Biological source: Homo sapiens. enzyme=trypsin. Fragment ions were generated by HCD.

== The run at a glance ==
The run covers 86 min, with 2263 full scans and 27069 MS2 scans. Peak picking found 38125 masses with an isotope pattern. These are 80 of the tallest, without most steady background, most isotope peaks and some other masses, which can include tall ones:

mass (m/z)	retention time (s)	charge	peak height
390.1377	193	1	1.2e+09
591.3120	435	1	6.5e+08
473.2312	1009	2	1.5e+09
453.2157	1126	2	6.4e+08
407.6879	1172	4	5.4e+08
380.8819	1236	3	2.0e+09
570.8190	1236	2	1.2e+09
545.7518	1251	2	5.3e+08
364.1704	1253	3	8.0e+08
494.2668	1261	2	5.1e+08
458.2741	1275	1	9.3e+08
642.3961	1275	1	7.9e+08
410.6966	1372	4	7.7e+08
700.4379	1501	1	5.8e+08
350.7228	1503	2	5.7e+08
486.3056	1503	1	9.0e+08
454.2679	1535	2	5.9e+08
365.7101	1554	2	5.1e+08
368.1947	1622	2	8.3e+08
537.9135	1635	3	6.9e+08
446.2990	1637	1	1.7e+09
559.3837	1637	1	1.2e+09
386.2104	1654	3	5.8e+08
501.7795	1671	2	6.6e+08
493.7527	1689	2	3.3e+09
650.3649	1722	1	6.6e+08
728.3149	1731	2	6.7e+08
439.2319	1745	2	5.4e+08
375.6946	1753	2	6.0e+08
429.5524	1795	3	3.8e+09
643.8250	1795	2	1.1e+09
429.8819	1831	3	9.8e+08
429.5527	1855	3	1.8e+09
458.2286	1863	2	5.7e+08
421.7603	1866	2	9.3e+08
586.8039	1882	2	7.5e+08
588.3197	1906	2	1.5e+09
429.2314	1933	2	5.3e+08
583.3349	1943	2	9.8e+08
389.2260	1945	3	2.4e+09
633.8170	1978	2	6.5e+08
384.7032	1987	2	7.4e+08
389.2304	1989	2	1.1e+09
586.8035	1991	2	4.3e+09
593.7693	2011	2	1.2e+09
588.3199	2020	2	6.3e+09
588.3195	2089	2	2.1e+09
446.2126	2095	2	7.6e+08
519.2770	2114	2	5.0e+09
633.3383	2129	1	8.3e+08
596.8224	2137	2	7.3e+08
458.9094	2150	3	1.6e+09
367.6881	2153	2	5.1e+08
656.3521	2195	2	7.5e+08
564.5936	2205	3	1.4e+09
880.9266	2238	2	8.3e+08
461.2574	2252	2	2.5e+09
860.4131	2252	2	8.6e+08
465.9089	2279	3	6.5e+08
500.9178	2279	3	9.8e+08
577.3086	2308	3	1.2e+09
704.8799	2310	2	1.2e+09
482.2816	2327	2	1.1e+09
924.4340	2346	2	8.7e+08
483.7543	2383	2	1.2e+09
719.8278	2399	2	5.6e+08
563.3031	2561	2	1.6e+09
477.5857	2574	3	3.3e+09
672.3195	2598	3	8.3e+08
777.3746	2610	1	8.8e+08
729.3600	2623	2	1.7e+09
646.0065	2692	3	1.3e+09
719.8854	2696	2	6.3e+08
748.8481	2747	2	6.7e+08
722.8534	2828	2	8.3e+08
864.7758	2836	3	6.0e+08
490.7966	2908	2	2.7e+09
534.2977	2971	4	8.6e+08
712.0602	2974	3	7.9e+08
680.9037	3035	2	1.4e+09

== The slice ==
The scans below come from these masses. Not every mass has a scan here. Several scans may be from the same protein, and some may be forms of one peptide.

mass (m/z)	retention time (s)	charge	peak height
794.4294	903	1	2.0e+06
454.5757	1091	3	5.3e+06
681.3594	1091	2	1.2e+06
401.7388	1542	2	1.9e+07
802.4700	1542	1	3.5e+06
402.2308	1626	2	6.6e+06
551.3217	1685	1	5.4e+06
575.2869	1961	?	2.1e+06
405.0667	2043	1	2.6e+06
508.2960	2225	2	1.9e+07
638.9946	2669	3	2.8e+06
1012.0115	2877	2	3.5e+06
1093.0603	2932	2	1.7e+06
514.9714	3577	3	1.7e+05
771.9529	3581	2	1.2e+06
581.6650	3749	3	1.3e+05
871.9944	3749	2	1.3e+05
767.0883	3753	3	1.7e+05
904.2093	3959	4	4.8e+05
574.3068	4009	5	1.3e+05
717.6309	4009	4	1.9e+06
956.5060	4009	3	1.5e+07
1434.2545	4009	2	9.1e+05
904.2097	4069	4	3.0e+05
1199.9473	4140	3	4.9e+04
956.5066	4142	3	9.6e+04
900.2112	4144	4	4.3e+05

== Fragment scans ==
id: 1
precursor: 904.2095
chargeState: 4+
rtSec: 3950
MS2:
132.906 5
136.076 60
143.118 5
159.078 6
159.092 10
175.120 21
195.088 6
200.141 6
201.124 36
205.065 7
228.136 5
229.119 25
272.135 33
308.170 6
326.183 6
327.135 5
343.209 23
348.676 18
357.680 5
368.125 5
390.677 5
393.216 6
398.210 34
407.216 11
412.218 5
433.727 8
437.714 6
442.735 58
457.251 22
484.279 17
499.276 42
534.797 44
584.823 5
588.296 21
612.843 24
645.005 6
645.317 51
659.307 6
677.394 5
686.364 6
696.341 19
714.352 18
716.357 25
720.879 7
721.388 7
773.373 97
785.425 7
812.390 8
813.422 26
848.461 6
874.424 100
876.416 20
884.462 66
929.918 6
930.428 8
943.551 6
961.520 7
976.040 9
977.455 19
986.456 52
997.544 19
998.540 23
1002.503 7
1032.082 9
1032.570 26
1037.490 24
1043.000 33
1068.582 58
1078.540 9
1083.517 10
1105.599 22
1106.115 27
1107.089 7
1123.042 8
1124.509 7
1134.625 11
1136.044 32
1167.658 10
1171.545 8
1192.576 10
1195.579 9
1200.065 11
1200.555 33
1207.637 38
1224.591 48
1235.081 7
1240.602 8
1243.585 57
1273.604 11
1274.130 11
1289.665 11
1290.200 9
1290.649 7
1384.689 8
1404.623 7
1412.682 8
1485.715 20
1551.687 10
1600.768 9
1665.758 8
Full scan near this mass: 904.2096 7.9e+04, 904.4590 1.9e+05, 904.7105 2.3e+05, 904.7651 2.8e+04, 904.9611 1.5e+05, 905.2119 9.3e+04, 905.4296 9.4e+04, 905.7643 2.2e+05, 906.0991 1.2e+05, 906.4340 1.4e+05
Peptide: RN[+0.9840]GQLGSVALAVGFSLALGHLFGM[+15.9949]YYTGAGMNPAR
ID confidence: 0.98
Lower-ranked matches: n/a
Fragment ions: {"136.076": "imm. Y", "159.078": "TG internal", "175.120": "y1", "195.088": "GH internal", "201.124": "SL internal", "205.065": "GM[+15.9949] internal", "228.136": "AVG internal", "272.135": "b2", "308.170": "LGH internal", "326.183": "y3-NH3", "327.135": "YY internal", "343.209": "y3", "348.676": "b7-H2O²⁺", "357.680": "b7²⁺", "398.210": "b8-H2O²⁺", "407.216": "b8²⁺", "433.727": "b9-H2O²⁺", "437.714": "y9²⁺", "442.735": "b9²⁺", "457.251": "y4", "499.276": "b10²⁺", "534.797": "b11²⁺", "588.296": "y5", "612.843": "b13²⁺", "645.317": "y6", "686.364": "b14²⁺", "696.341": "b7-H2O", "714.352": "b7", "716.357": "y7", "720.879": "b15-H2O²⁺", "721.388": "b15-NH3²⁺", "773.373": "y8", "785.425": "a8", "813.422": "b8", "874.424": "y9", "884.462": "b9", "929.918": "y17²⁺", "930.428": "y17²⁺+i", "977.455": "y18-H2O²⁺", "986.456": "y18²⁺", "997.544": "b10", "998.540": "b10+i", "1032.082": "b21²⁺", "1037.490": "y10", "1068.582": "b11", "1078.540": "y20²⁺", "1105.599": "b22²⁺", "1167.658": "b12", "1195.579": "y22²⁺", "1200.555": "y11", "1207.637": "b24²⁺", "1273.604": "y24²⁺", "1404.623": "y13", "1485.715": "y29-NH3²⁺", "1551.687": "y14", "1600.768": "y15-CH4SO"}

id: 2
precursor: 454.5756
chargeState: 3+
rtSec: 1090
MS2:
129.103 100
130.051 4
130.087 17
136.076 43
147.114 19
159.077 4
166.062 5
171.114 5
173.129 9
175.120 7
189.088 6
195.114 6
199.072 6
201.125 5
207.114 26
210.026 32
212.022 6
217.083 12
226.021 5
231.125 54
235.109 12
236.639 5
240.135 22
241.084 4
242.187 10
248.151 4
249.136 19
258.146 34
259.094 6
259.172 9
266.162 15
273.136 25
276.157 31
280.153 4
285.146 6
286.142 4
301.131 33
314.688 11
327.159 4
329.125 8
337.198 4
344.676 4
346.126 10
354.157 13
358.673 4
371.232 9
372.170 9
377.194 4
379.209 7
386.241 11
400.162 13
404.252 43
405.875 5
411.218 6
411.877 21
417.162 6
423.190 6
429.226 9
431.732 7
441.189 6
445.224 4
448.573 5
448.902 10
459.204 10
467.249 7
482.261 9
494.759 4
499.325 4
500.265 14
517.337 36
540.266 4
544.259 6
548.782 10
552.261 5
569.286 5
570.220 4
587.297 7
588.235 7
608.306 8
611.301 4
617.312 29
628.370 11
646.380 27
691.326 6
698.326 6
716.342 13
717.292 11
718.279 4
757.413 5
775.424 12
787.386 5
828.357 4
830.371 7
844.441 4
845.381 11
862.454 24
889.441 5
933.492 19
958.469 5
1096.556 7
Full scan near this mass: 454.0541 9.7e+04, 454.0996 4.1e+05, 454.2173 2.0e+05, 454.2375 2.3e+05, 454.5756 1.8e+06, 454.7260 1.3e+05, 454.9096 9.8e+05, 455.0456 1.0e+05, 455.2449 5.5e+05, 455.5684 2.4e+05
Peptide: KHYASEEIKEK
ID confidence: 0.99
Lower-ranked matches: n/a
Fragment ions: {"129.103": "y1-H2O", "130.087": "y1-NH3", "136.076": "imm. Y", "147.114": "y1", "159.077": "AS internal", "189.088": "SE-CO internal", "199.072": "SE-H2O internal", "207.114": "YA-CO internal", "217.083": "SE internal", "235.109": "YA internal", "241.084": "EE-H2O internal", "242.187": "IK internal", "248.151": "b2-H2O", "249.136": "b2-NH3", "258.146": "y2-H2O", "259.094": "EE internal", "259.172": "y4²⁺", "266.162": "b2", "273.136": "HY-CO internal", "276.157": "y2", "285.146": "b5-H2O²⁺", "301.131": "HY internal", "314.688": "y5-H2O²⁺", "346.126": "SEE internal", "358.673": "b6²⁺", "371.232": "EIK internal", "372.170": "HYA internal", "379.209": "y6-H2O²⁺", "386.241": "y3-H2O", "404.252": "y3", "411.218": "b3-H2O", "411.877": "y10³⁺", "417.162": "ASEE internal", "423.190": "b7²⁺", "429.226": "b3", "431.732": "y7²⁺", "448.573": "p-H2O³⁺", "448.902": "p-NH3³⁺", "459.204": "HYAS internal", "467.249": "y8²⁺", "499.325": "y4-H2O", "500.265": "b4", "517.337": "y4", "540.266": "y9-NH3²⁺", "548.782": "y9²⁺", "569.286": "b5-H2O", "587.297": "b5", "608.306": "b10²⁺", "617.312": "y10²⁺", "628.370": "y5-H2O", "646.380": "y5", "698.326": "b6-H2O", "716.342": "b6", "757.413": "y6-H2O", "775.424": "y6", "828.357": "b7-NH3", "844.441": "y7-H2O", "845.381": "b7", "862.454": "y7", "933.492": "y8", "958.469": "b8", "1096.556": "y9"}

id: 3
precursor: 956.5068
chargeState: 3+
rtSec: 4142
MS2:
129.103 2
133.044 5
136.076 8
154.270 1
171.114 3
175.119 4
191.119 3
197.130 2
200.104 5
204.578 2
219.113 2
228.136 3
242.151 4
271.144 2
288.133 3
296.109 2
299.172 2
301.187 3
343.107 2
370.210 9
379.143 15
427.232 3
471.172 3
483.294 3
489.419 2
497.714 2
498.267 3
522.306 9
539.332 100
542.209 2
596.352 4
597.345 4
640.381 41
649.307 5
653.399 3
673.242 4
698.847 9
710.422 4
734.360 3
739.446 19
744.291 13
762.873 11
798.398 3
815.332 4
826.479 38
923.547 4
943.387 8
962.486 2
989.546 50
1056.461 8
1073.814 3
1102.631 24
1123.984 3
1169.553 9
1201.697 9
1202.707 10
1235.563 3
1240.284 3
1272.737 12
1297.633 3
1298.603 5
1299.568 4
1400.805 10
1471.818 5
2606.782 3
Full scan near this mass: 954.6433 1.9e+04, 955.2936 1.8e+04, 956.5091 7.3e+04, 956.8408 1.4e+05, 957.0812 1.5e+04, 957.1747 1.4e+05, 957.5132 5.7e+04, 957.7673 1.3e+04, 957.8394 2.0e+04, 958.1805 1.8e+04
Peptide: AFC[+57.0215]YMAAQLLGAVAGAAVLYSVTPPAVR
ID confidence: 0.99
Lower-ranked matches: n/a
Fragment ions: {"133.044": "imm. C(cam)", "136.076": "imm. Y", "171.114": "LG internal", "175.119": "y1", "191.119": "a2", "200.104": "AQ internal", "219.113": "b2", "228.136": "GAV internal", "242.151": "QL internal", "299.172": "GAVA internal", "379.143": "b3", "471.172": "FC[+57.0215]Y internal", "522.306": "y5-NH3", "539.332": "y5", "542.209": "b4", "640.381": "y6", "673.242": "b5", "739.446": "y7", "744.291": "b6", "815.332": "b7", "826.479": "y8", "943.387": "b8", "989.546": "y9", "1056.461": "b9", "1102.631": "y10", "1169.553": "b10", "1201.697": "y11", "1202.707": "y11+i", "1272.737": "y12", "1400.805": "y14", "1471.818": "y15"}

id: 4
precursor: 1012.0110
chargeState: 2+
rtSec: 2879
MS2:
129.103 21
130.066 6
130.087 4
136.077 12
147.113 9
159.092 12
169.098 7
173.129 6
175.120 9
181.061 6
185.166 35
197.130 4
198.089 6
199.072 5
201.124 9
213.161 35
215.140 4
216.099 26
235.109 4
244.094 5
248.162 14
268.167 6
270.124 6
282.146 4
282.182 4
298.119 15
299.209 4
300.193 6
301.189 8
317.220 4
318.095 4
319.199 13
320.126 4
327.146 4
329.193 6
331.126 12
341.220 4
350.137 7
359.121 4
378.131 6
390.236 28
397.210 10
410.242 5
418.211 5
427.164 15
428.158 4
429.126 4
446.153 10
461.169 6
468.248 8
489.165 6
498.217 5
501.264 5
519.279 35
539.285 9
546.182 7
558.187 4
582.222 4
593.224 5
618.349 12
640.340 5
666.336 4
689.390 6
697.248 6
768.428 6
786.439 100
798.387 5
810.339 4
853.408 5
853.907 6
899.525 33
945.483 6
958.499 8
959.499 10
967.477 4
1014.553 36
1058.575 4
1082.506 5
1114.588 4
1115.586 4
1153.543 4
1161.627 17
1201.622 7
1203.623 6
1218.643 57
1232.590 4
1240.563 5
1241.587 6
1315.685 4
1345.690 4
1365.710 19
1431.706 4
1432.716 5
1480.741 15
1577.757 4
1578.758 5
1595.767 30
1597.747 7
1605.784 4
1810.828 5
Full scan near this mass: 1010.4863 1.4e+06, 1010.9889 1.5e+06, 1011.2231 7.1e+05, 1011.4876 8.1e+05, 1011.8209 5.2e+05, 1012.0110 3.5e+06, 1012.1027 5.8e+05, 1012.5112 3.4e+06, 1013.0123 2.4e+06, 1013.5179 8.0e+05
Peptide: LVSQDN[+0.9840]FGFDLPAVEAATK
ID confidence: 0.99
Lower-ranked matches: n/a
Fragment ions: {"129.103": "y1-H2O", "130.087": "y1-NH3", "147.113": "y1", "169.098": "PA internal", "185.166": "a2", "198.089": "SQ-H2O internal", "213.161": "b2", "216.099": "SQ internal", "244.094": "QD internal", "248.162": "y2", "268.167": "PAV internal", "282.182": "b3-H2O", "300.193": "b3", "301.189": "y3-H2O", "319.199": "y3", "320.126": "N[+0.9840]FG internal", "331.126": "SQD internal", "359.121": "QDN[+0.9840] internal", "378.131": "DN[+0.9840]F internal", "390.236": "y4", "397.210": "DLPA internal", "410.242": "b4-H2O", "446.153": "SQDN[+0.9840] internal", "468.248": "PAVEA internal", "519.279": "y5", "539.285": "PAVEAA internal", "618.349": "y6", "689.390": "y7", "768.428": "y8-H2O", "786.439": "y8", "798.387": "y15²⁺", "853.408": "y16-H2O²⁺", "853.907": "y16-NH3²⁺", "899.525": "y9", "1014.553": "y10", "1161.627": "y11", "1201.622": "y12-NH3", "1218.643": "y12", "1365.710": "y13", "1480.741": "y14", "1577.757": "y15-H2O", "1578.758": "y15-H2O+i", "1595.767": "y15"}

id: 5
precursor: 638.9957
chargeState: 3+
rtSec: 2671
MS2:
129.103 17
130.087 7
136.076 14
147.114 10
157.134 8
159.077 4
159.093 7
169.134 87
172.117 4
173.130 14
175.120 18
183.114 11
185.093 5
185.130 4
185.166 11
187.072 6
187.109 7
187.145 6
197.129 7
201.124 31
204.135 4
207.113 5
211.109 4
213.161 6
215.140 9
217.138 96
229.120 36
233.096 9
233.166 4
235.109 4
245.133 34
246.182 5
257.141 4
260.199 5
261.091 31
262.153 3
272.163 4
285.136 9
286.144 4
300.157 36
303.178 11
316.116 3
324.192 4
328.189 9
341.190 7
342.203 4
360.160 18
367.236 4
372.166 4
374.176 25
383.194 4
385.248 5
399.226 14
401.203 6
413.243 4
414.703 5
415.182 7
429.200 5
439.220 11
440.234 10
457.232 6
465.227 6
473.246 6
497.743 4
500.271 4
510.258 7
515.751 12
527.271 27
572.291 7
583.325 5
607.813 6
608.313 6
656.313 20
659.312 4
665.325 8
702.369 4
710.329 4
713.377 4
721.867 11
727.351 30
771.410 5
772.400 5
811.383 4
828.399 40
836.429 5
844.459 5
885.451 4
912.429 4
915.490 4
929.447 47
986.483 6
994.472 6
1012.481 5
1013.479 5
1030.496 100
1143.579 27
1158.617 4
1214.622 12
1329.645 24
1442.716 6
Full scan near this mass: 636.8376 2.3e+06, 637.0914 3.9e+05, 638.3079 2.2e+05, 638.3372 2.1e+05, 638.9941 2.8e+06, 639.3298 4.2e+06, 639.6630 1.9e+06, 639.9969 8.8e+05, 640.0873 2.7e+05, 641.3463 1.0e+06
Peptide: IMEVIDAITTTAQ[+0.9840]SHQR
ID confidence: 0.99
Lower-ranked matches: n/a
Fragment ions: {"157.134": "AI-CO internal", "159.077": "DA-CO internal", "175.120": "y1", "185.130": "AI internal", "185.166": "VI-CO internal", "187.072": "DA internal", "187.145": "IT-CO internal", "197.129": "IT-H2O internal", "201.124": "EV-CO internal", "211.109": "EV-H2O internal", "213.161": "VI internal", "215.140": "IT internal", "217.138": "a2", "229.120": "EV internal", "233.096": "ME-CO internal", "245.133": "b2", "261.091": "ME internal", "300.157": "IDA internal", "303.178": "y2", "324.192": "EVI-H2O internal", "328.189": "VID internal", "342.203": "EVI internal", "360.160": "MEV internal", "374.176": "b3", "399.226": "VIDA internal", "401.203": "DAIT internal", "413.243": "IDAI internal", "414.703": "y7²⁺", "440.234": "y3", "457.232": "EVID internal", "465.227": "y8²⁺", "473.246": "b4", "515.751": "y9²⁺", "527.271": "y4", "572.291": "y10²⁺", "607.813": "y11²⁺", "608.313": "y11²⁺+i", "656.313": "y5", "665.325": "y12²⁺", "710.329": "y6-NH3", "721.867": "y13²⁺", "727.351": "y6", "771.410": "y14²⁺", "772.400": "b7", "828.399": "y7", "912.429": "y8-NH3", "929.447": "y8", "1012.481": "y9-H2O", "1013.479": "y9-H2O+i", "1030.496": "y9", "1143.579": "y10", "1214.622": "y11", "1329.645": "y12"}

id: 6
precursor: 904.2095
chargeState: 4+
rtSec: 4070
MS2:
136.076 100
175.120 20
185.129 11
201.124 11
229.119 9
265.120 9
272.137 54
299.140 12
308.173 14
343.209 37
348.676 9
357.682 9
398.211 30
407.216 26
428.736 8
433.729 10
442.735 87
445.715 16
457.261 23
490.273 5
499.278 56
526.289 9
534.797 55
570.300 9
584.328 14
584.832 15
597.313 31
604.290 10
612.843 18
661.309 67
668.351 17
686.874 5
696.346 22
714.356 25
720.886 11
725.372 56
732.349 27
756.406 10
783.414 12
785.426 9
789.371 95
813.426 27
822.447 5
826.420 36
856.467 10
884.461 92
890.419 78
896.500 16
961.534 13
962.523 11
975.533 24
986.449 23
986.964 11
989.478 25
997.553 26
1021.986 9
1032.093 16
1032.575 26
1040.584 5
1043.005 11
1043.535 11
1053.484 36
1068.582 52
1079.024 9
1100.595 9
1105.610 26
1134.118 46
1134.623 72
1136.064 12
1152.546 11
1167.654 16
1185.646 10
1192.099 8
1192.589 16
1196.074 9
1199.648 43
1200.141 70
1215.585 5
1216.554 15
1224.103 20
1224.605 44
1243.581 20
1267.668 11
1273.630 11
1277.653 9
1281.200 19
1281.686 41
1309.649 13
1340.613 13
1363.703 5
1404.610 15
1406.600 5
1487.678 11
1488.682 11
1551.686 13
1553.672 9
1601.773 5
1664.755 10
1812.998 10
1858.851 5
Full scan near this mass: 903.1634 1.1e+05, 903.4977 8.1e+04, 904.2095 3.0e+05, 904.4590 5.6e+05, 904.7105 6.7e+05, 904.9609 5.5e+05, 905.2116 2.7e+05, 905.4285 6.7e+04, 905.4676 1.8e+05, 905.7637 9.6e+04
The same precursor as scan 1, but 2 min later. A modification may sit on another residue here, which would move the fragments between the two sites. Shared peaks include scan 1's b13²⁺, b21²⁺, b22²⁺, y1, y3, y13, y14 and y24²⁺.
Peptide: RN[+0.9840]GQLGSVALAVGFSLALGHLFGMYYTGAGM[+15.9949]NPAR
ID confidence: 0.98
Lower-ranked matches: n/a
Fragment ions: {"136.076": "imm. Y", "175.120": "y1", "185.129": "AL internal", "201.124": "SL internal", "265.120": "YT internal", "272.137": "b2", "308.173": "LGH internal", "343.209": "y3", "348.676": "b7-H2O²⁺", "357.682": "b7²⁺", "398.211": "b8-H2O²⁺", "407.216": "b8²⁺", "433.729": "b9-H2O²⁺", "442.735": "b9²⁺", "445.715": "y9²⁺", "490.273": "b10-H2O²⁺", "499.278": "b10²⁺", "526.289": "b11-NH3²⁺", "534.797": "b11²⁺", "570.300": "b5", "584.328": "b12²⁺", "584.832": "b12²⁺+i", "597.313": "y6-CH4SO", "604.290": "y5", "612.843": "b13²⁺", "661.309": "y6", "668.351": "y7-CH4SO", "696.346": "b7-H2O", "714.356": "b7", "720.886": "b15-H2O²⁺", "725.372": "y8-CH4SO", "732.349": "y7", "756.406": "b23³⁺", "785.426": "a8", "789.371": "y8", "813.426": "b8", "826.420": "y9-CH4SO", "856.467": "a9", "884.461": "b9", "890.419": "y9", "975.533": "b20²⁺", "989.478": "y10-CH4SO", "997.553": "b10", "1021.986": "y19²⁺", "1032.093": "b21²⁺", "1040.584": "a11", "1053.484": "y10", "1068.582": "b11", "1105.610": "b22²⁺", "1134.118": "b23²⁺", "1134.623": "b23²⁺+i", "1152.546": "y11-CH4SO", "1167.654": "b12", "1192.099": "y23-CH4SO²⁺", "1199.648": "b24²⁺", "1200.141": "b24²⁺+i", "1215.585": "y23-NH3²⁺", "1216.554": "y11", "1224.103": "y23²⁺", "1224.605": "y23²⁺+i", "1273.630": "y24²⁺", "1340.613": "y13-CH4SO", "1404.610": "y13", "1487.678": "y14-CH4SO", "1488.682": "y14-CH4SO+i", "1551.686": "y14", "1664.755": "y15", "1812.998": "b19", "1858.851": "y17"}

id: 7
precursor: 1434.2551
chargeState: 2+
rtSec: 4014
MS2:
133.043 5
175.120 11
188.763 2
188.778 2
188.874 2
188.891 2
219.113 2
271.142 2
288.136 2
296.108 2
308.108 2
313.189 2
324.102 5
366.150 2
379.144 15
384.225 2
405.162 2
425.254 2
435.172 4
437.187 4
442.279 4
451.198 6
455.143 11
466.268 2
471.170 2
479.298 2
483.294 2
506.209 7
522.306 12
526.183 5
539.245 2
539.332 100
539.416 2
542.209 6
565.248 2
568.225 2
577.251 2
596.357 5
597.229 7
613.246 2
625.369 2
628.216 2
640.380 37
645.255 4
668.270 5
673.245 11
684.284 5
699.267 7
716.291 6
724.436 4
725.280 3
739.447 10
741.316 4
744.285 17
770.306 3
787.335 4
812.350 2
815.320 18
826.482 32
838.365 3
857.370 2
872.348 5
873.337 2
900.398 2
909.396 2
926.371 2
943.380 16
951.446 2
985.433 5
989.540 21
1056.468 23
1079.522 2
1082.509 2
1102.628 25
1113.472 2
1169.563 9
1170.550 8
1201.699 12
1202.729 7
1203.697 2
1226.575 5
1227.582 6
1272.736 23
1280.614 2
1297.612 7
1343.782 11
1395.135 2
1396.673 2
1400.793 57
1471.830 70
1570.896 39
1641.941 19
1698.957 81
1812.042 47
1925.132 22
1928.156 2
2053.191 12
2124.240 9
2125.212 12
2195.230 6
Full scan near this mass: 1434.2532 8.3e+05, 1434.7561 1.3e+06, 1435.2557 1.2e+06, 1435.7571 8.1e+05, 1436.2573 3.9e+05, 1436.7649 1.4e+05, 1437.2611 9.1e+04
The same neutral mass as scan 3, in a different charge state, but 2 min earlier. The peaks in common include scan 3's y7, y8, y9, y10, y11, y12, y14 and y15.
Peptide: AFC[+57.0215]YMAAQLLGAVAGAAVLYSVTPPAVR
ID confidence: 0.99
Lower-ranked matches: n/a
Fragment ions: {"133.043": "imm. C(cam)", "175.120": "y1", "219.113": "b2", "271.142": "AAQ internal", "296.108": "C[+57.0215]Y-CO internal", "308.108": "FC[+57.0215] internal", "313.189": "AQL internal", "324.102": "C[+57.0215]Y internal", "366.150": "YMA internal", "379.144": "b3", "384.225": "AAQL internal", "425.254": "y4-NH3", "437.187": "YMAA internal", "442.279": "y4", "455.143": "C[+57.0215]YM internal", "471.170": "FC[+57.0215]Y internal", "522.306": "y5-NH3", "526.183": "C[+57.0215]YMA internal", "539.332": "y5", "542.209": "b4", "640.380": "y6", "645.255": "a5", "673.245": "b5", "716.291": "a6", "739.447": "y7", "744.285": "b6", "815.320": "b7", "826.482": "y8", "943.380": "b8", "989.540": "y9", "1056.468": "b9", "1102.628": "y10", "1169.563": "b10", "1201.699": "y11", "1226.575": "b11", "1227.582": "b11+i", "1272.736": "y12", "1297.612": "b12", "1343.782": "y13", "1396.673": "b13", "1400.793": "y14", "1471.830": "y15", "1570.896": "y16", "1641.941": "y17", "1698.957": "y18", "1812.042": "y19", "1925.132": "y20", "2053.191": "y21", "2124.240": "y22"}

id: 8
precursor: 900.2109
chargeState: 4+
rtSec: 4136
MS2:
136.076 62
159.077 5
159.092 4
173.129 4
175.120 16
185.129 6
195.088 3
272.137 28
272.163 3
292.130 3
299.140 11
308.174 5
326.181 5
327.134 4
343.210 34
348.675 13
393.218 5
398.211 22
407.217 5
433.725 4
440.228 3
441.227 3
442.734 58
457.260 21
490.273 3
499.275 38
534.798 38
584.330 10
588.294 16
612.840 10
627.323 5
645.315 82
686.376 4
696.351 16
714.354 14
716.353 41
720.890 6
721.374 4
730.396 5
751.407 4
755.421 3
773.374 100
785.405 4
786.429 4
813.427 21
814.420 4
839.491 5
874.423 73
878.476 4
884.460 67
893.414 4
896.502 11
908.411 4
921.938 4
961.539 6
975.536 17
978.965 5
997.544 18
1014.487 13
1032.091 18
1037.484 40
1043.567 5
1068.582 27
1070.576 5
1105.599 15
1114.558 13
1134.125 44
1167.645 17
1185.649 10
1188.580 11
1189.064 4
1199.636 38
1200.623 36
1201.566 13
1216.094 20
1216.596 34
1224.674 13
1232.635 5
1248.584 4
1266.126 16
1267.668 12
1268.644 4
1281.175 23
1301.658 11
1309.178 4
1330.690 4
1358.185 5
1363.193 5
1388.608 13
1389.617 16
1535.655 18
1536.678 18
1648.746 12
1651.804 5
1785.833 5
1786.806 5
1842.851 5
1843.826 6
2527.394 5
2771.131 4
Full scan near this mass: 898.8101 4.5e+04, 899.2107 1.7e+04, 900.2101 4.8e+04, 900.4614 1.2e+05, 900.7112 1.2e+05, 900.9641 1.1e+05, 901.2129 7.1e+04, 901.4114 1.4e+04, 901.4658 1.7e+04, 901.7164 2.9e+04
Against scan 1, this peptide measures about 15.99 Da lighter. Recurring here: that scan's y1, y3, y5, y6, y7, y8, y9 and y10. Moved by the same mass, divided by the ion's charge: that scan's b24²⁺ to 1199.636, y13 to 1388.608, y17²⁺ to 921.938.
Peptide: RN[+0.9840]GQLGSVALAVGFSLALGHLFGMYYTGAGMNPAR
ID confidence: 0.98
Lower-ranked matches: n/a
Fragment ions: {"136.076": "imm. Y", "159.077": "TG internal", "175.120": "y1", "185.129": "AL internal", "195.088": "GH internal", "272.137": "b2", "272.163": "SLA internal", "292.130": "GFS internal", "299.140": "YY-CO internal", "308.174": "LGH internal", "326.181": "y3-NH3", "327.134": "YY internal", "343.210": "y3", "348.675": "b7-H2O²⁺", "398.211": "b8-H2O²⁺", "407.217": "b8²⁺", "433.725": "b9-H2O²⁺", "440.228": "y4-NH3", "442.734": "b9²⁺", "490.273": "b10-H2O²⁺", "499.275": "b10²⁺", "534.798": "b11²⁺", "584.330": "b12²⁺", "588.294": "y5", "612.840": "b13²⁺", "627.323": "b6", "645.315": "y6", "686.376": "b14²⁺", "696.351": "b7-H2O", "714.354": "b7", "716.353": "y7", "720.890": "b15-H2O²⁺", "721.374": "b15-NH3²⁺", "773.374": "y8", "786.429": "b16²⁺", "813.427": "b8", "874.423": "y9", "884.460": "b9", "893.414": "y16²⁺", "921.938": "y17²⁺", "975.536": "b20²⁺", "997.544": "b10", "1037.484": "y10", "1068.582": "b11", "1105.599": "b22²⁺", "1134.125": "b23²⁺", "1167.645": "b12", "1199.636": "b24²⁺", "1216.094": "y23²⁺", "1216.596": "y23²⁺+i", "1224.674": "b13", "1281.175": "b25²⁺", "1388.608": "y13", "1389.617": "y13+i", "1648.746": "y15", "1785.833": "y16", "1842.851": "y17"}

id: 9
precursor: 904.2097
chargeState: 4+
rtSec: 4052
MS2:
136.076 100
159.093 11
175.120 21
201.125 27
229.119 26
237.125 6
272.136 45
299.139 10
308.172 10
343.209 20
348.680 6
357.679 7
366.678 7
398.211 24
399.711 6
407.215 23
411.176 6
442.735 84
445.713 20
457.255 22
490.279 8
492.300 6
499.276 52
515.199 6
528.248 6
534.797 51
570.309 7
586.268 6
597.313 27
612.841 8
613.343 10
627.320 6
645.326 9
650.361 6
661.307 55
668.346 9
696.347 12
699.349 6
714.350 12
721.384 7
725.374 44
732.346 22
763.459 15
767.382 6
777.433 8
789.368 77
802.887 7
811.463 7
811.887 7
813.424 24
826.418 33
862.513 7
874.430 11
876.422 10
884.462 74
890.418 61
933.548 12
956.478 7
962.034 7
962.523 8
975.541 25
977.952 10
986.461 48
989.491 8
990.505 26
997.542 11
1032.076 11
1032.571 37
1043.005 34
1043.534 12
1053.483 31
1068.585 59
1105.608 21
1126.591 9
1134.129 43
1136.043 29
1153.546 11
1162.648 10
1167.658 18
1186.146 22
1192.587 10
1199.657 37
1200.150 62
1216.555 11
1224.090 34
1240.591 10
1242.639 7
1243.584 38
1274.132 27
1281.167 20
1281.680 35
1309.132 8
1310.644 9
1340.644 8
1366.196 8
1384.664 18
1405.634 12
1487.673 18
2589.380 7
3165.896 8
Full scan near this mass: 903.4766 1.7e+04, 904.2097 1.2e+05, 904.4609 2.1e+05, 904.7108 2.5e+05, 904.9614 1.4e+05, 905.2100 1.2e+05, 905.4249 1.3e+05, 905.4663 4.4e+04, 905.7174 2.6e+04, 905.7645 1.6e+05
The same precursor as scan 1, but 2 min later. A modification may sit on another residue here, which would move the fragments between the two sites. Recurring here: that scan's b12, b13²⁺, b21²⁺, b22²⁺, y1, y3, y4 and y18²⁺.
Peptide: RN[+0.9840]GQLGSVALAVGFSLALGHLFGMYYTGAGM[+15.9949]NPAR
ID confidence: 0.90
Lower-ranked matches: n/a
Fragment ions: {"136.076": "imm. Y", "175.120": "y1", "201.125": "SL internal", "272.136": "b2", "308.172": "LGH internal", "343.209": "y3", "348.680": "b7-H2O²⁺", "357.679": "b7²⁺", "366.678": "y7²⁺", "398.211": "b8-H2O²⁺", "407.215": "b8²⁺", "442.735": "b9²⁺", "445.713": "y9²⁺", "457.255": "y4", "490.279": "b10-H2O²⁺", "499.276": "b10²⁺", "515.199": "GMYY internal", "534.797": "b11²⁺", "570.309": "b5", "597.313": "y6-CH4SO", "612.841": "b13²⁺", "613.343": "b13²⁺+i", "627.320": "b6", "661.307": "y6", "668.346": "y7-CH4SO", "696.347": "b7-H2O", "714.350": "b7", "721.384": "b15-NH3²⁺", "725.374": "y8-CH4SO", "732.346": "y7", "777.433": "b16-H2O²⁺", "789.368": "y8", "813.424": "b8", "826.418": "y9-CH4SO", "884.462": "b9", "890.418": "y9", "975.541": "b20²⁺", "977.952": "y18-NH3²⁺", "986.461": "y18²⁺", "997.542": "b10", "1032.076": "b21²⁺", "1053.483": "y10", "1068.585": "b11", "1105.608": "b22²⁺", "1134.129": "b23²⁺", "1167.658": "b12", "1199.657": "b24²⁺", "1200.150": "b24²⁺+i", "1216.555": "y11", "1224.090": "y23²⁺", "1281.167": "b25²⁺", "1309.132": "y25²⁺", "1487.673": "y14-CH4SO"}

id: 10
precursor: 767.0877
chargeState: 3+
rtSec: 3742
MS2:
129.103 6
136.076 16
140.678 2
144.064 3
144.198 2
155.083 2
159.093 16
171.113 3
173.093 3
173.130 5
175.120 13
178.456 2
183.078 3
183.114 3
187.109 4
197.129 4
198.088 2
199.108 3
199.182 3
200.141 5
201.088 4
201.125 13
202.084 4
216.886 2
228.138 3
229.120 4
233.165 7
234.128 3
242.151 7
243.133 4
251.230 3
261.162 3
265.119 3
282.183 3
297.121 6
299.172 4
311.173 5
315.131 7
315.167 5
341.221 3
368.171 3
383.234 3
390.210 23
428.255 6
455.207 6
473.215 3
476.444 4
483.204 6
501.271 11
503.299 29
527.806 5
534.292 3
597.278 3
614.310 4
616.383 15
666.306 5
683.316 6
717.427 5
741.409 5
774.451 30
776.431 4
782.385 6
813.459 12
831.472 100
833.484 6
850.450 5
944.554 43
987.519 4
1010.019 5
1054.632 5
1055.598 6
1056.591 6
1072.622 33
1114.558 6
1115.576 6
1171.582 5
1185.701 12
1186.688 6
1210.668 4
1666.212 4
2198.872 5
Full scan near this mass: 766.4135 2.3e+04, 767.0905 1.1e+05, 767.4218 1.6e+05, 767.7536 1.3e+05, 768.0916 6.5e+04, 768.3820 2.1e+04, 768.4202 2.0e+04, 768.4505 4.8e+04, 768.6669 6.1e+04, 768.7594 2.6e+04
Peptide: Q[+0.9840]ANWLSVSNIIQLGGTIIGSAR
ID confidence: 0.98
Lower-ranked matches: n/a
Fragment ions: {"159.093": "imm. W", "171.113": "LG internal", "173.093": "a2", "173.130": "LS-CO internal", "175.120": "y1", "183.078": "b2-H2O", "183.114": "LS-H2O internal", "187.109": "SV internal", "201.088": "b2", "201.125": "LS internal", "202.084": "SN internal", "242.151": "IQ internal", "297.121": "b3-H2O", "299.172": "QLG internal", "315.131": "b3", "315.167": "SNI internal", "341.221": "NII internal", "390.210": "y4", "428.255": "SNII internal", "483.204": "b4-H2O", "503.299": "y5", "527.806": "y11-H2O²⁺", "616.383": "y6", "683.316": "b6-H2O", "717.427": "y7", "774.451": "y8", "782.385": "b7-H2O", "813.459": "y9-H2O", "831.472": "y9", "944.554": "y10", "1055.598": "y11-NH3", "1072.622": "y11", "1114.558": "b10", "1185.701": "y12"}

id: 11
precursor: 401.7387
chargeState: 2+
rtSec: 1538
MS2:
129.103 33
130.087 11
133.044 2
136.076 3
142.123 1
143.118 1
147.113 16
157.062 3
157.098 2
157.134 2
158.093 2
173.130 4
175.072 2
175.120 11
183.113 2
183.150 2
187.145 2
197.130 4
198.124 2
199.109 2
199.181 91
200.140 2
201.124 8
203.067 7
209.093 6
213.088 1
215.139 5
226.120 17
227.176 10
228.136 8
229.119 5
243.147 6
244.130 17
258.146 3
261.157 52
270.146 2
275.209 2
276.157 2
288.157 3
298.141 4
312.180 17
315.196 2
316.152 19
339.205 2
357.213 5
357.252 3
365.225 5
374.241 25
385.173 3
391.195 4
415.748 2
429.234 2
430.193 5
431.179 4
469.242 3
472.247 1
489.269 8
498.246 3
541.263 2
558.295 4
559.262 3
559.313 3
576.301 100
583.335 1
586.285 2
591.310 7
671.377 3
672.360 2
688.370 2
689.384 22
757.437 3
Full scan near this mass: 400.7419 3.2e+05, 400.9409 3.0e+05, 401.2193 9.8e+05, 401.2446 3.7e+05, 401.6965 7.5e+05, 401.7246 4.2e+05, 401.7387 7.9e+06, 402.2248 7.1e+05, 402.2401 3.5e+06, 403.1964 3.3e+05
Peptide: LISDINK
ID confidence: 0.99
Lower-ranked matches: n/a
Fragment ions: {"129.103": "y1-H2O", "130.087": "y1-NH3", "147.113": "y1", "173.130": "IS-CO internal", "175.072": "SD-CO internal", "183.113": "IS-H2O internal", "199.181": "a2", "200.140": "IN-CO internal", "201.124": "IS internal", "203.067": "SD internal", "227.176": "b2", "228.136": "IN internal", "229.119": "DI internal", "243.147": "y2-H2O", "244.130": "y2-NH3", "261.157": "y2", "298.141": "ISD-H2O internal", "316.152": "ISD internal", "357.213": "y3-NH3", "374.241": "y3", "429.234": "b4", "430.193": "SDIN internal", "472.247": "y4-NH3", "489.269": "y4", "558.295": "y5-H2O", "576.301": "y5", "671.377": "y6-H2O", "672.360": "y6-NH3", "689.384": "y6"}

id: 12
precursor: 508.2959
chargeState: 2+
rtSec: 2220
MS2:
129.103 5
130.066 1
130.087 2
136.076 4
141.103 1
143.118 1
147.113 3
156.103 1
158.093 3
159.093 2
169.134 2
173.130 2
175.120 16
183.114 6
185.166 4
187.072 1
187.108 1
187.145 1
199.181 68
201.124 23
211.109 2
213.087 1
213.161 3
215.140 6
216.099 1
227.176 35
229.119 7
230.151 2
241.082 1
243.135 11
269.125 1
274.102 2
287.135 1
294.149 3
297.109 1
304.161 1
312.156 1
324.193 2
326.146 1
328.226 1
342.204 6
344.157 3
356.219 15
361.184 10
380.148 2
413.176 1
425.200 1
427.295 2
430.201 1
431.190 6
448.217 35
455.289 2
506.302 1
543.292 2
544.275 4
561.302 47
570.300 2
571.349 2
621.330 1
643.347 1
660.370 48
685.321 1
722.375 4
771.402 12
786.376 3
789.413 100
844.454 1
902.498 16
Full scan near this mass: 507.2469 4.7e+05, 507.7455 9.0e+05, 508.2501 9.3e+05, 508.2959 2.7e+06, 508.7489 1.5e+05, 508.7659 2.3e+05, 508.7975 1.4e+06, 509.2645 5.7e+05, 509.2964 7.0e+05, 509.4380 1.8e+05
Peptide: LLEVLSGER
ID confidence: 0.85
Lower-ranked matches: LLEVISGER (confidence 0.10)
Fragment ions under the best match: {"158.093": "y1-NH3", "173.130": "LS-CO internal", "175.120": "y1", "183.114": "LS-H2O internal", "185.166": "VL-CO internal", "187.072": "GE internal", "199.181": "a2", "201.124": "LS internal", "211.109": "EV-H2O internal", "213.161": "VL internal", "215.140": "LE-CO internal", "216.099": "y4-NH3²⁺", "227.176": "b2", "229.119": "EV internal", "243.135": "LE internal", "274.102": "SGE internal", "287.135": "y2-NH3", "304.161": "y2", "324.193": "LEV-H2O internal", "328.226": "a3", "342.204": "LEV internal", "344.157": "y3-NH3", "356.219": "b3", "361.184": "y3", "427.295": "a4", "431.190": "y4-NH3", "448.217": "y4", "455.289": "b4", "543.292": "y5-H2O", "544.275": "y5-NH3", "561.302": "y5", "643.347": "y6-NH3", "660.370": "y6", "771.402": "y7-H2O", "789.413": "y7", "902.498": "y8"}

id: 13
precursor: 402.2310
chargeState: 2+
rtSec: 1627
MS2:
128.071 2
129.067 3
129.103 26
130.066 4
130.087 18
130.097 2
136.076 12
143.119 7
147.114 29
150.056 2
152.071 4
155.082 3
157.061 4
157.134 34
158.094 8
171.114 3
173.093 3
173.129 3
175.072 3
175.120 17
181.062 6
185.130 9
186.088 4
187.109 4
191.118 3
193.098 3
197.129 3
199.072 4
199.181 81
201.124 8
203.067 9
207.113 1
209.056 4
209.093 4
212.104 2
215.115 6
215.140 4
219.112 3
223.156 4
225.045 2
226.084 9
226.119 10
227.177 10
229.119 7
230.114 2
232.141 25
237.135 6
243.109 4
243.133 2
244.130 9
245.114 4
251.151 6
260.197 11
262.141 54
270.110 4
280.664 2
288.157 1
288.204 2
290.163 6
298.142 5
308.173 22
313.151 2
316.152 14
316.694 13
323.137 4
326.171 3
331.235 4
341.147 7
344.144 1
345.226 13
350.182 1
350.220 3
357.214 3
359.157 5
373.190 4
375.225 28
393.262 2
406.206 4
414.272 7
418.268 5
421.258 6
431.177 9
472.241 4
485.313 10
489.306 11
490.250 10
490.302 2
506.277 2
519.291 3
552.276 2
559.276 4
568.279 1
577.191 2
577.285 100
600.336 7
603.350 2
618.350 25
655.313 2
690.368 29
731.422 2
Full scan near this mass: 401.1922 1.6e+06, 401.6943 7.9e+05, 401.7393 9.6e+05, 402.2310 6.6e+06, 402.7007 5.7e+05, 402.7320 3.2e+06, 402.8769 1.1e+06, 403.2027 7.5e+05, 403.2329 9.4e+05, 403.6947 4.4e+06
Compared with scan 11, this peptide measures about 0.98 Da heavier. Shared peaks include that scan's b2 and y1. Moved by the same mass: scan 11's y2 to 262.141, y3 to 375.225, y4 to 490.250, y5 to 577.285, y6 to 690.368.
Peptide: LISDIN[+0.9840]K
ID confidence: 0.99
Lower-ranked matches: n/a
Fragment ions: {"129.103": "y1-H2O", "130.087": "y1-NH3", "147.114": "y1", "173.129": "IS-CO internal", "175.072": "SD-CO internal", "199.181": "a2", "201.124": "IS internal", "203.067": "SD internal", "227.177": "b2", "229.119": "DI internal", "244.130": "y2-H2O", "245.114": "y2-NH3", "262.141": "y2", "298.142": "ISD-H2O internal", "316.152": "ISD internal", "344.144": "DIN[+0.9840] internal", "357.214": "y3-H2O", "375.225": "y3", "431.177": "SDIN[+0.9840] internal", "472.241": "y4-H2O", "490.250": "y4", "559.276": "y5-H2O", "577.285": "y5", "690.368": "y6"}

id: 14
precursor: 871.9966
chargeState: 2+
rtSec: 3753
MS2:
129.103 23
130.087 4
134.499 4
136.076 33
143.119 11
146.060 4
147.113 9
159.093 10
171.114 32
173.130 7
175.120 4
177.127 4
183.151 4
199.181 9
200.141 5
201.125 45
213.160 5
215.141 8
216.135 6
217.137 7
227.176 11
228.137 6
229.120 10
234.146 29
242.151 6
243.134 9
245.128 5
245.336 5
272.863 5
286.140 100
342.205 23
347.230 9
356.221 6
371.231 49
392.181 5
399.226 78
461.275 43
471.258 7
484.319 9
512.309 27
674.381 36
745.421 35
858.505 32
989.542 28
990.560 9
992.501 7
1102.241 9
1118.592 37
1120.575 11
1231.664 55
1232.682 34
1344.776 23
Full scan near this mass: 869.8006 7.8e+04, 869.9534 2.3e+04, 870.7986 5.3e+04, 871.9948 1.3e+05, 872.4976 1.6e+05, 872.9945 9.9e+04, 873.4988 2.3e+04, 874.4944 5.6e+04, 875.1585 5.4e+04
Peptide: GIDIIIEMLANVNLSK
ID confidence: 0.99
Lower-ranked matches: n/a
Fragment ions: {"129.103": "y1-H2O", "130.087": "y1-NH3", "143.119": "a2", "147.113": "y1", "171.114": "b2", "173.130": "LS-CO internal", "199.181": "II-CO internal", "201.125": "LS internal", "215.141": "IE-CO internal", "216.135": "y2-H2O", "227.176": "II internal", "229.120": "ID internal", "234.146": "y2", "243.134": "IE internal", "286.140": "b3", "342.205": "IDI internal", "347.230": "y3", "356.221": "IIE internal", "371.231": "a4", "399.226": "b4", "461.275": "y4", "512.309": "b5", "674.381": "y6", "745.421": "y7", "858.505": "y8", "989.542": "y9", "1118.592": "y10", "1231.664": "y11", "1344.776": "y12"}

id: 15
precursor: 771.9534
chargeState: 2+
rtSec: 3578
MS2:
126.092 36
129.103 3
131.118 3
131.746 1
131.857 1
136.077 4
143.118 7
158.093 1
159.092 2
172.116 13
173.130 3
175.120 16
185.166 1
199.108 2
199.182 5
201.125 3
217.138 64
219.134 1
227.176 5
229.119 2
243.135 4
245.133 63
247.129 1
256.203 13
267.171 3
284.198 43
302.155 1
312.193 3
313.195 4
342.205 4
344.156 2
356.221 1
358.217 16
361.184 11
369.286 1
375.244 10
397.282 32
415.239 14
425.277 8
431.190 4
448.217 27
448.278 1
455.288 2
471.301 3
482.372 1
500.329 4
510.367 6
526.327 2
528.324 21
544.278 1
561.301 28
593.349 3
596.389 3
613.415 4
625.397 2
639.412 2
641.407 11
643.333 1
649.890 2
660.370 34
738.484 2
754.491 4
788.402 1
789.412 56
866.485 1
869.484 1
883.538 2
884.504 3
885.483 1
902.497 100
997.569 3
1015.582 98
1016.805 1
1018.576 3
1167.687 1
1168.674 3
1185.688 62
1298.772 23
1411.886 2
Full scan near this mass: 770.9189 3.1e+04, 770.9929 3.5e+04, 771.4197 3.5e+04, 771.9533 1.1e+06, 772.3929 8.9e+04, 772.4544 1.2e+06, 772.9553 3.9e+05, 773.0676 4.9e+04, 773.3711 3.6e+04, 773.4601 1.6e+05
Relative to scan 12, the neutral mass is about 527.31 Da heavier. The peaks in common include that scan's y1, y3, y4, y5, y6, y7 and y8. Moved by the same mass: scan 12's b2 to 754.491 (b6 here), b3 to 883.538 (b7 here).
Peptide: MLIK[+42.0106]LLEVLSGER
ID confidence: 0.90
Lower-ranked matches: n/a
Fragment ions: {"126.092": "imm. K(ac)-NH3", "143.118": "imm. K(ac)", "158.093": "y1-NH3", "173.130": "LS-CO internal", "175.120": "y1", "199.182": "LI-CO internal", "201.125": "LS internal", "217.138": "a2", "227.176": "LI internal", "229.119": "EV internal", "243.135": "LE internal", "245.133": "b2", "256.203": "IK[+42.0106]-CO internal", "284.198": "IK[+42.0106] internal", "342.205": "LEV internal", "344.156": "y3-NH3", "356.221": "LLE internal", "358.217": "b3", "361.184": "y3", "397.282": "LIK[+42.0106] internal", "431.190": "y4-NH3", "448.217": "y4", "455.288": "LLEV internal", "500.329": "a4", "510.367": "LIK[+42.0106]L internal", "526.327": "K[+42.0106]LLE internal", "528.324": "b4", "544.278": "y5-NH3", "561.301": "y5", "593.349": "y10²⁺", "613.415": "a5", "641.407": "b5", "649.890": "y11²⁺", "660.370": "y6", "754.491": "b6", "789.412": "y7", "883.538": "b7", "902.497": "y8", "997.569": "y9-H2O", "1015.582": "y9", "1167.687": "y10-H2O", "1185.688": "y10", "1298.772": "y11"}

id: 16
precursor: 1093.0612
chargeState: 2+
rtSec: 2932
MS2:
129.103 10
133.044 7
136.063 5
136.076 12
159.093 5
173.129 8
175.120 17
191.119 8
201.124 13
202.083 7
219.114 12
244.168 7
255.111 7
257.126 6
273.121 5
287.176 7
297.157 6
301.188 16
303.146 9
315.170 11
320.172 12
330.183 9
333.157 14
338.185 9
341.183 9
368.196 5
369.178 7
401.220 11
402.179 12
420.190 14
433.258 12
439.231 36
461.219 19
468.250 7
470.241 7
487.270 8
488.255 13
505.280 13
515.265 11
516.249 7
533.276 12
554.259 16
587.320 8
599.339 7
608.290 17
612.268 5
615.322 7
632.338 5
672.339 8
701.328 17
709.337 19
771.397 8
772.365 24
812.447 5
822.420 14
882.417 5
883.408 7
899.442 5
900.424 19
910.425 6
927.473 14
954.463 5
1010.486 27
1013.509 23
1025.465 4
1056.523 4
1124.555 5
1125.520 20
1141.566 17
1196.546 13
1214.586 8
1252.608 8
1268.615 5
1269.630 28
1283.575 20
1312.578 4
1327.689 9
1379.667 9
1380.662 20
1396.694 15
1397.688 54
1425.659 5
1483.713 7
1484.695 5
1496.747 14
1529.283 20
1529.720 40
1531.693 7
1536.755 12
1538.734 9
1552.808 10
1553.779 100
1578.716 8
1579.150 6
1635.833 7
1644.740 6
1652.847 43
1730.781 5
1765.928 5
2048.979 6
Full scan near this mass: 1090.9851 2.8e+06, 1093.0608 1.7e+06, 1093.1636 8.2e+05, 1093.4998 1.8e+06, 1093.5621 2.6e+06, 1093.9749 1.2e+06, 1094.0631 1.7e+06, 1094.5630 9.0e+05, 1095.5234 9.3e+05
Peptide: FANSLVGVQQQLQAFN[+0.9840]TYR
ID confidence: 0.99
Lower-ranked matches: n/a
Fragment ions: {"136.076": "imm. Y", "173.129": "SL-CO internal", "175.120": "y1", "191.119": "a2", "201.124": "SL internal", "202.083": "NS internal", "219.114": "b2", "255.111": "ANS-H2O internal", "257.126": "QQ internal", "273.121": "ANS internal", "297.157": "NSL-H2O internal", "315.170": "NSL internal", "320.172": "y2-H2O", "333.157": "b3", "338.185": "y2", "402.179": "b4-H2O", "420.190": "b4", "439.231": "y3", "505.280": "a5", "515.265": "b5-H2O", "516.249": "b5-NH3", "533.276": "b5", "554.259": "y4", "615.322": "b6-NH3", "632.338": "b6", "672.339": "b7-NH3", "701.328": "y5", "772.365": "y6", "882.417": "y7-H2O", "900.424": "y7", "1013.509": "y8", "1141.566": "y9", "1252.608": "y10-NH3", "1269.630": "y10", "1379.667": "y11-H2O", "1380.662": "y11-NH3", "1397.688": "y11", "1496.747": "y12", "1536.755": "y13-NH3", "1553.779": "y13", "1635.833": "y14-NH3", "1652.847": "y14", "1765.928": "y15"}

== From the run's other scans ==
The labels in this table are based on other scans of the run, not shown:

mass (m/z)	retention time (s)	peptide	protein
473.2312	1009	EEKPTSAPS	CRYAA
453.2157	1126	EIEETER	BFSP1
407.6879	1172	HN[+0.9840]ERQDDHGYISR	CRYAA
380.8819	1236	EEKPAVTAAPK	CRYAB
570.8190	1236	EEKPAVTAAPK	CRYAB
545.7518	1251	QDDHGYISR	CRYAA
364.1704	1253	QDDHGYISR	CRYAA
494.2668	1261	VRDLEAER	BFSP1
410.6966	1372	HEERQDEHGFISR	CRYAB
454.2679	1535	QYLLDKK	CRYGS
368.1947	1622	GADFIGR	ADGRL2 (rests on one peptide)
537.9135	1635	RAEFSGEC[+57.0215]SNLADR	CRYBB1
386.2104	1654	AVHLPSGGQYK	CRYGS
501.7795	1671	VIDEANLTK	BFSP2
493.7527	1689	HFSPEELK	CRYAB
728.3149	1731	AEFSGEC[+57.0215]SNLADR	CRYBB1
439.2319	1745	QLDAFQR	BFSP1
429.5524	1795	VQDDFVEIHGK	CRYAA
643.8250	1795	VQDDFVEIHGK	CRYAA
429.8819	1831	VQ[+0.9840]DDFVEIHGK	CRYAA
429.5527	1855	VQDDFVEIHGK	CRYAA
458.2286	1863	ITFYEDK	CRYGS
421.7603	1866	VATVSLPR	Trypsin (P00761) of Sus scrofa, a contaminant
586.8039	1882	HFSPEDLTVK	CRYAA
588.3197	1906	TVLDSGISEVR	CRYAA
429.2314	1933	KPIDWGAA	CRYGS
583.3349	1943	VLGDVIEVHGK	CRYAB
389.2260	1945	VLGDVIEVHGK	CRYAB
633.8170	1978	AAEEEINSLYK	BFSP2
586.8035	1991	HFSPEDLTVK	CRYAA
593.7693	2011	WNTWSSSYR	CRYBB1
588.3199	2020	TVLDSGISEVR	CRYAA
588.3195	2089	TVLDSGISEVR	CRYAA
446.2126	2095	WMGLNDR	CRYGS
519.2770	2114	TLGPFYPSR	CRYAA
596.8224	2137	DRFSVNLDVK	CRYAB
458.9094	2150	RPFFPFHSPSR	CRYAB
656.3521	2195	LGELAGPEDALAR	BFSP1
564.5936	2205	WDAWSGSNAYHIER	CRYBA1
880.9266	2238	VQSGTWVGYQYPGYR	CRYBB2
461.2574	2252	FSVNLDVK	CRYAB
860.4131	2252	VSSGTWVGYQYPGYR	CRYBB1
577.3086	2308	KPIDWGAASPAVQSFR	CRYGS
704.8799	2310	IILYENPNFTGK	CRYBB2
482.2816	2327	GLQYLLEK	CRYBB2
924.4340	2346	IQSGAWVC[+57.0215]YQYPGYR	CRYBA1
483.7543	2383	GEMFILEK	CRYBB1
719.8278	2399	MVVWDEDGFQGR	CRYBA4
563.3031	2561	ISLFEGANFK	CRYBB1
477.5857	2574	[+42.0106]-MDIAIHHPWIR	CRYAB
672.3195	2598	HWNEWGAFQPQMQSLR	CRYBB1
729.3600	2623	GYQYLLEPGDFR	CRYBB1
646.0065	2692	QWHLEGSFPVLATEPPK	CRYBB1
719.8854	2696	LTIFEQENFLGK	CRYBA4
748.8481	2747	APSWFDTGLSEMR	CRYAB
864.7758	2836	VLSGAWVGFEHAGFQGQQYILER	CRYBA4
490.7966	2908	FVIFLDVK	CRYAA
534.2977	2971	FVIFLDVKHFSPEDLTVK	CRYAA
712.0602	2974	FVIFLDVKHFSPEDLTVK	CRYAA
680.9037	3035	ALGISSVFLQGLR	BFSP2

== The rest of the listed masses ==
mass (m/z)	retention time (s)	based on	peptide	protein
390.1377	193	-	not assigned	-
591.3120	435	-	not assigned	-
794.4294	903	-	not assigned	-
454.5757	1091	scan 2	KHYASEEIKEK	SPTBN1
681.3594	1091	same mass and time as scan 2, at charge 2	KHYASEEIKEK	SPTBN1
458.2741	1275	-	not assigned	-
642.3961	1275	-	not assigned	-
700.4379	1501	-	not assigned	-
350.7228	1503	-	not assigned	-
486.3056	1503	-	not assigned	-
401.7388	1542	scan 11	LISDINK	SPTBN1 (or a close relative)
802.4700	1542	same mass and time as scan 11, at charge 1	LISDINK	SPTBN1 (or a close relative)
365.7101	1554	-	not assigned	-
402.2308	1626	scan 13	LISDIN[+0.9840]K	SPTBN1 (or a close relative)
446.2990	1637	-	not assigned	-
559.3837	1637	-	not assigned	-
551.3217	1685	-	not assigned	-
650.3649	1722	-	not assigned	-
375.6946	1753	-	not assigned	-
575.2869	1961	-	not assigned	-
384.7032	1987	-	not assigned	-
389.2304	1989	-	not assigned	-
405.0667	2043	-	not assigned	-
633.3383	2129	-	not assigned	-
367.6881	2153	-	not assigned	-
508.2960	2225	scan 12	LLEVLSGER	SPTBN1 (or a close relative)
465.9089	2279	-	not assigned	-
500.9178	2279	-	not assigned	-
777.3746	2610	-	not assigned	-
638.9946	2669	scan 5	IMEVIDAITTTAQ[+0.9840]SHQR	PFKL
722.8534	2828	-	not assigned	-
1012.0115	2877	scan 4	LVSQDN[+0.9840]FGFDLPAVEAATK	SPTBN1
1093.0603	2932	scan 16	FANSLVGVQQQLQAFN[+0.9840]TYR	SPTBN1
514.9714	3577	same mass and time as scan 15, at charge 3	MLIK[+42.0106]LLEVLSGER	SPTBN1
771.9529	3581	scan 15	MLIK[+42.0106]LLEVLSGER	SPTBN1
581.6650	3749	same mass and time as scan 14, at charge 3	GIDIIIEMLANVNLSK	CRYZ
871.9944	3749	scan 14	GIDIIIEMLANVNLSK	CRYZ
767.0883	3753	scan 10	Q[+0.9840]ANWLSVSNIIQLGGTIIGSAR	PFKL
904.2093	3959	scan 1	RN[+0.9840]GQLGSVALAVGFSLALGHLFGM[+15.9949]YYTGAGMNPAR	MIP
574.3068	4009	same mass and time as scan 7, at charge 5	AFC[+57.0215]YMAAQLLGAVAGAAVLYSVTPPAVR	MIP
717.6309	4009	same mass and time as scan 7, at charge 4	AFC[+57.0215]YMAAQLLGAVAGAAVLYSVTPPAVR	MIP
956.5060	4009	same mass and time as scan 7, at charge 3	AFC[+57.0215]YMAAQLLGAVAGAAVLYSVTPPAVR	MIP
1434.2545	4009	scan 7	AFC[+57.0215]YMAAQLLGAVAGAAVLYSVTPPAVR	MIP
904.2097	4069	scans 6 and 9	RN[+0.9840]GQLGSVALAVGFSLALGHLFGMYYTGAGM[+15.9949]NPAR	MIP
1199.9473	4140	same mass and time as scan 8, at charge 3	RN[+0.9840]GQLGSVALAVGFSLALGHLFGMYYTGAGMNPAR	MIP
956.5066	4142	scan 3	AFC[+57.0215]YMAAQLLGAVAGAAVLYSVTPPAVR	MIP
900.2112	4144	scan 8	RN[+0.9840]GQLGSVALAVGFSLALGHLFGMYYTGAGMNPAR	MIP

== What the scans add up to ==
- Scans 1, 3, 6, 7, 8 and 9: 2 peptides of Lens fiber major intrinsic protein (MIP, P30301). These scans cover residues 86-113 and 153-187 of its 263 residues.
- Scans 2, 4, 11, 12, 13, 15 and 16: 6 peptides of Spectrin beta chain, non-erythrocytic 1 (SPTBN1, Q01082). These scans cover residues 87-99, 330-348, 388-394, 444-462 and 1981-1991 of its 2364 residues. 2 of the peptides could also come from a close relative.
- Scans 5 and 10: 2 peptides of ATP-dependent 6-phosphofructokinase, liver type (PFKL, P17858). These scans cover residues 67-88 and 185-201 of its 780 residues.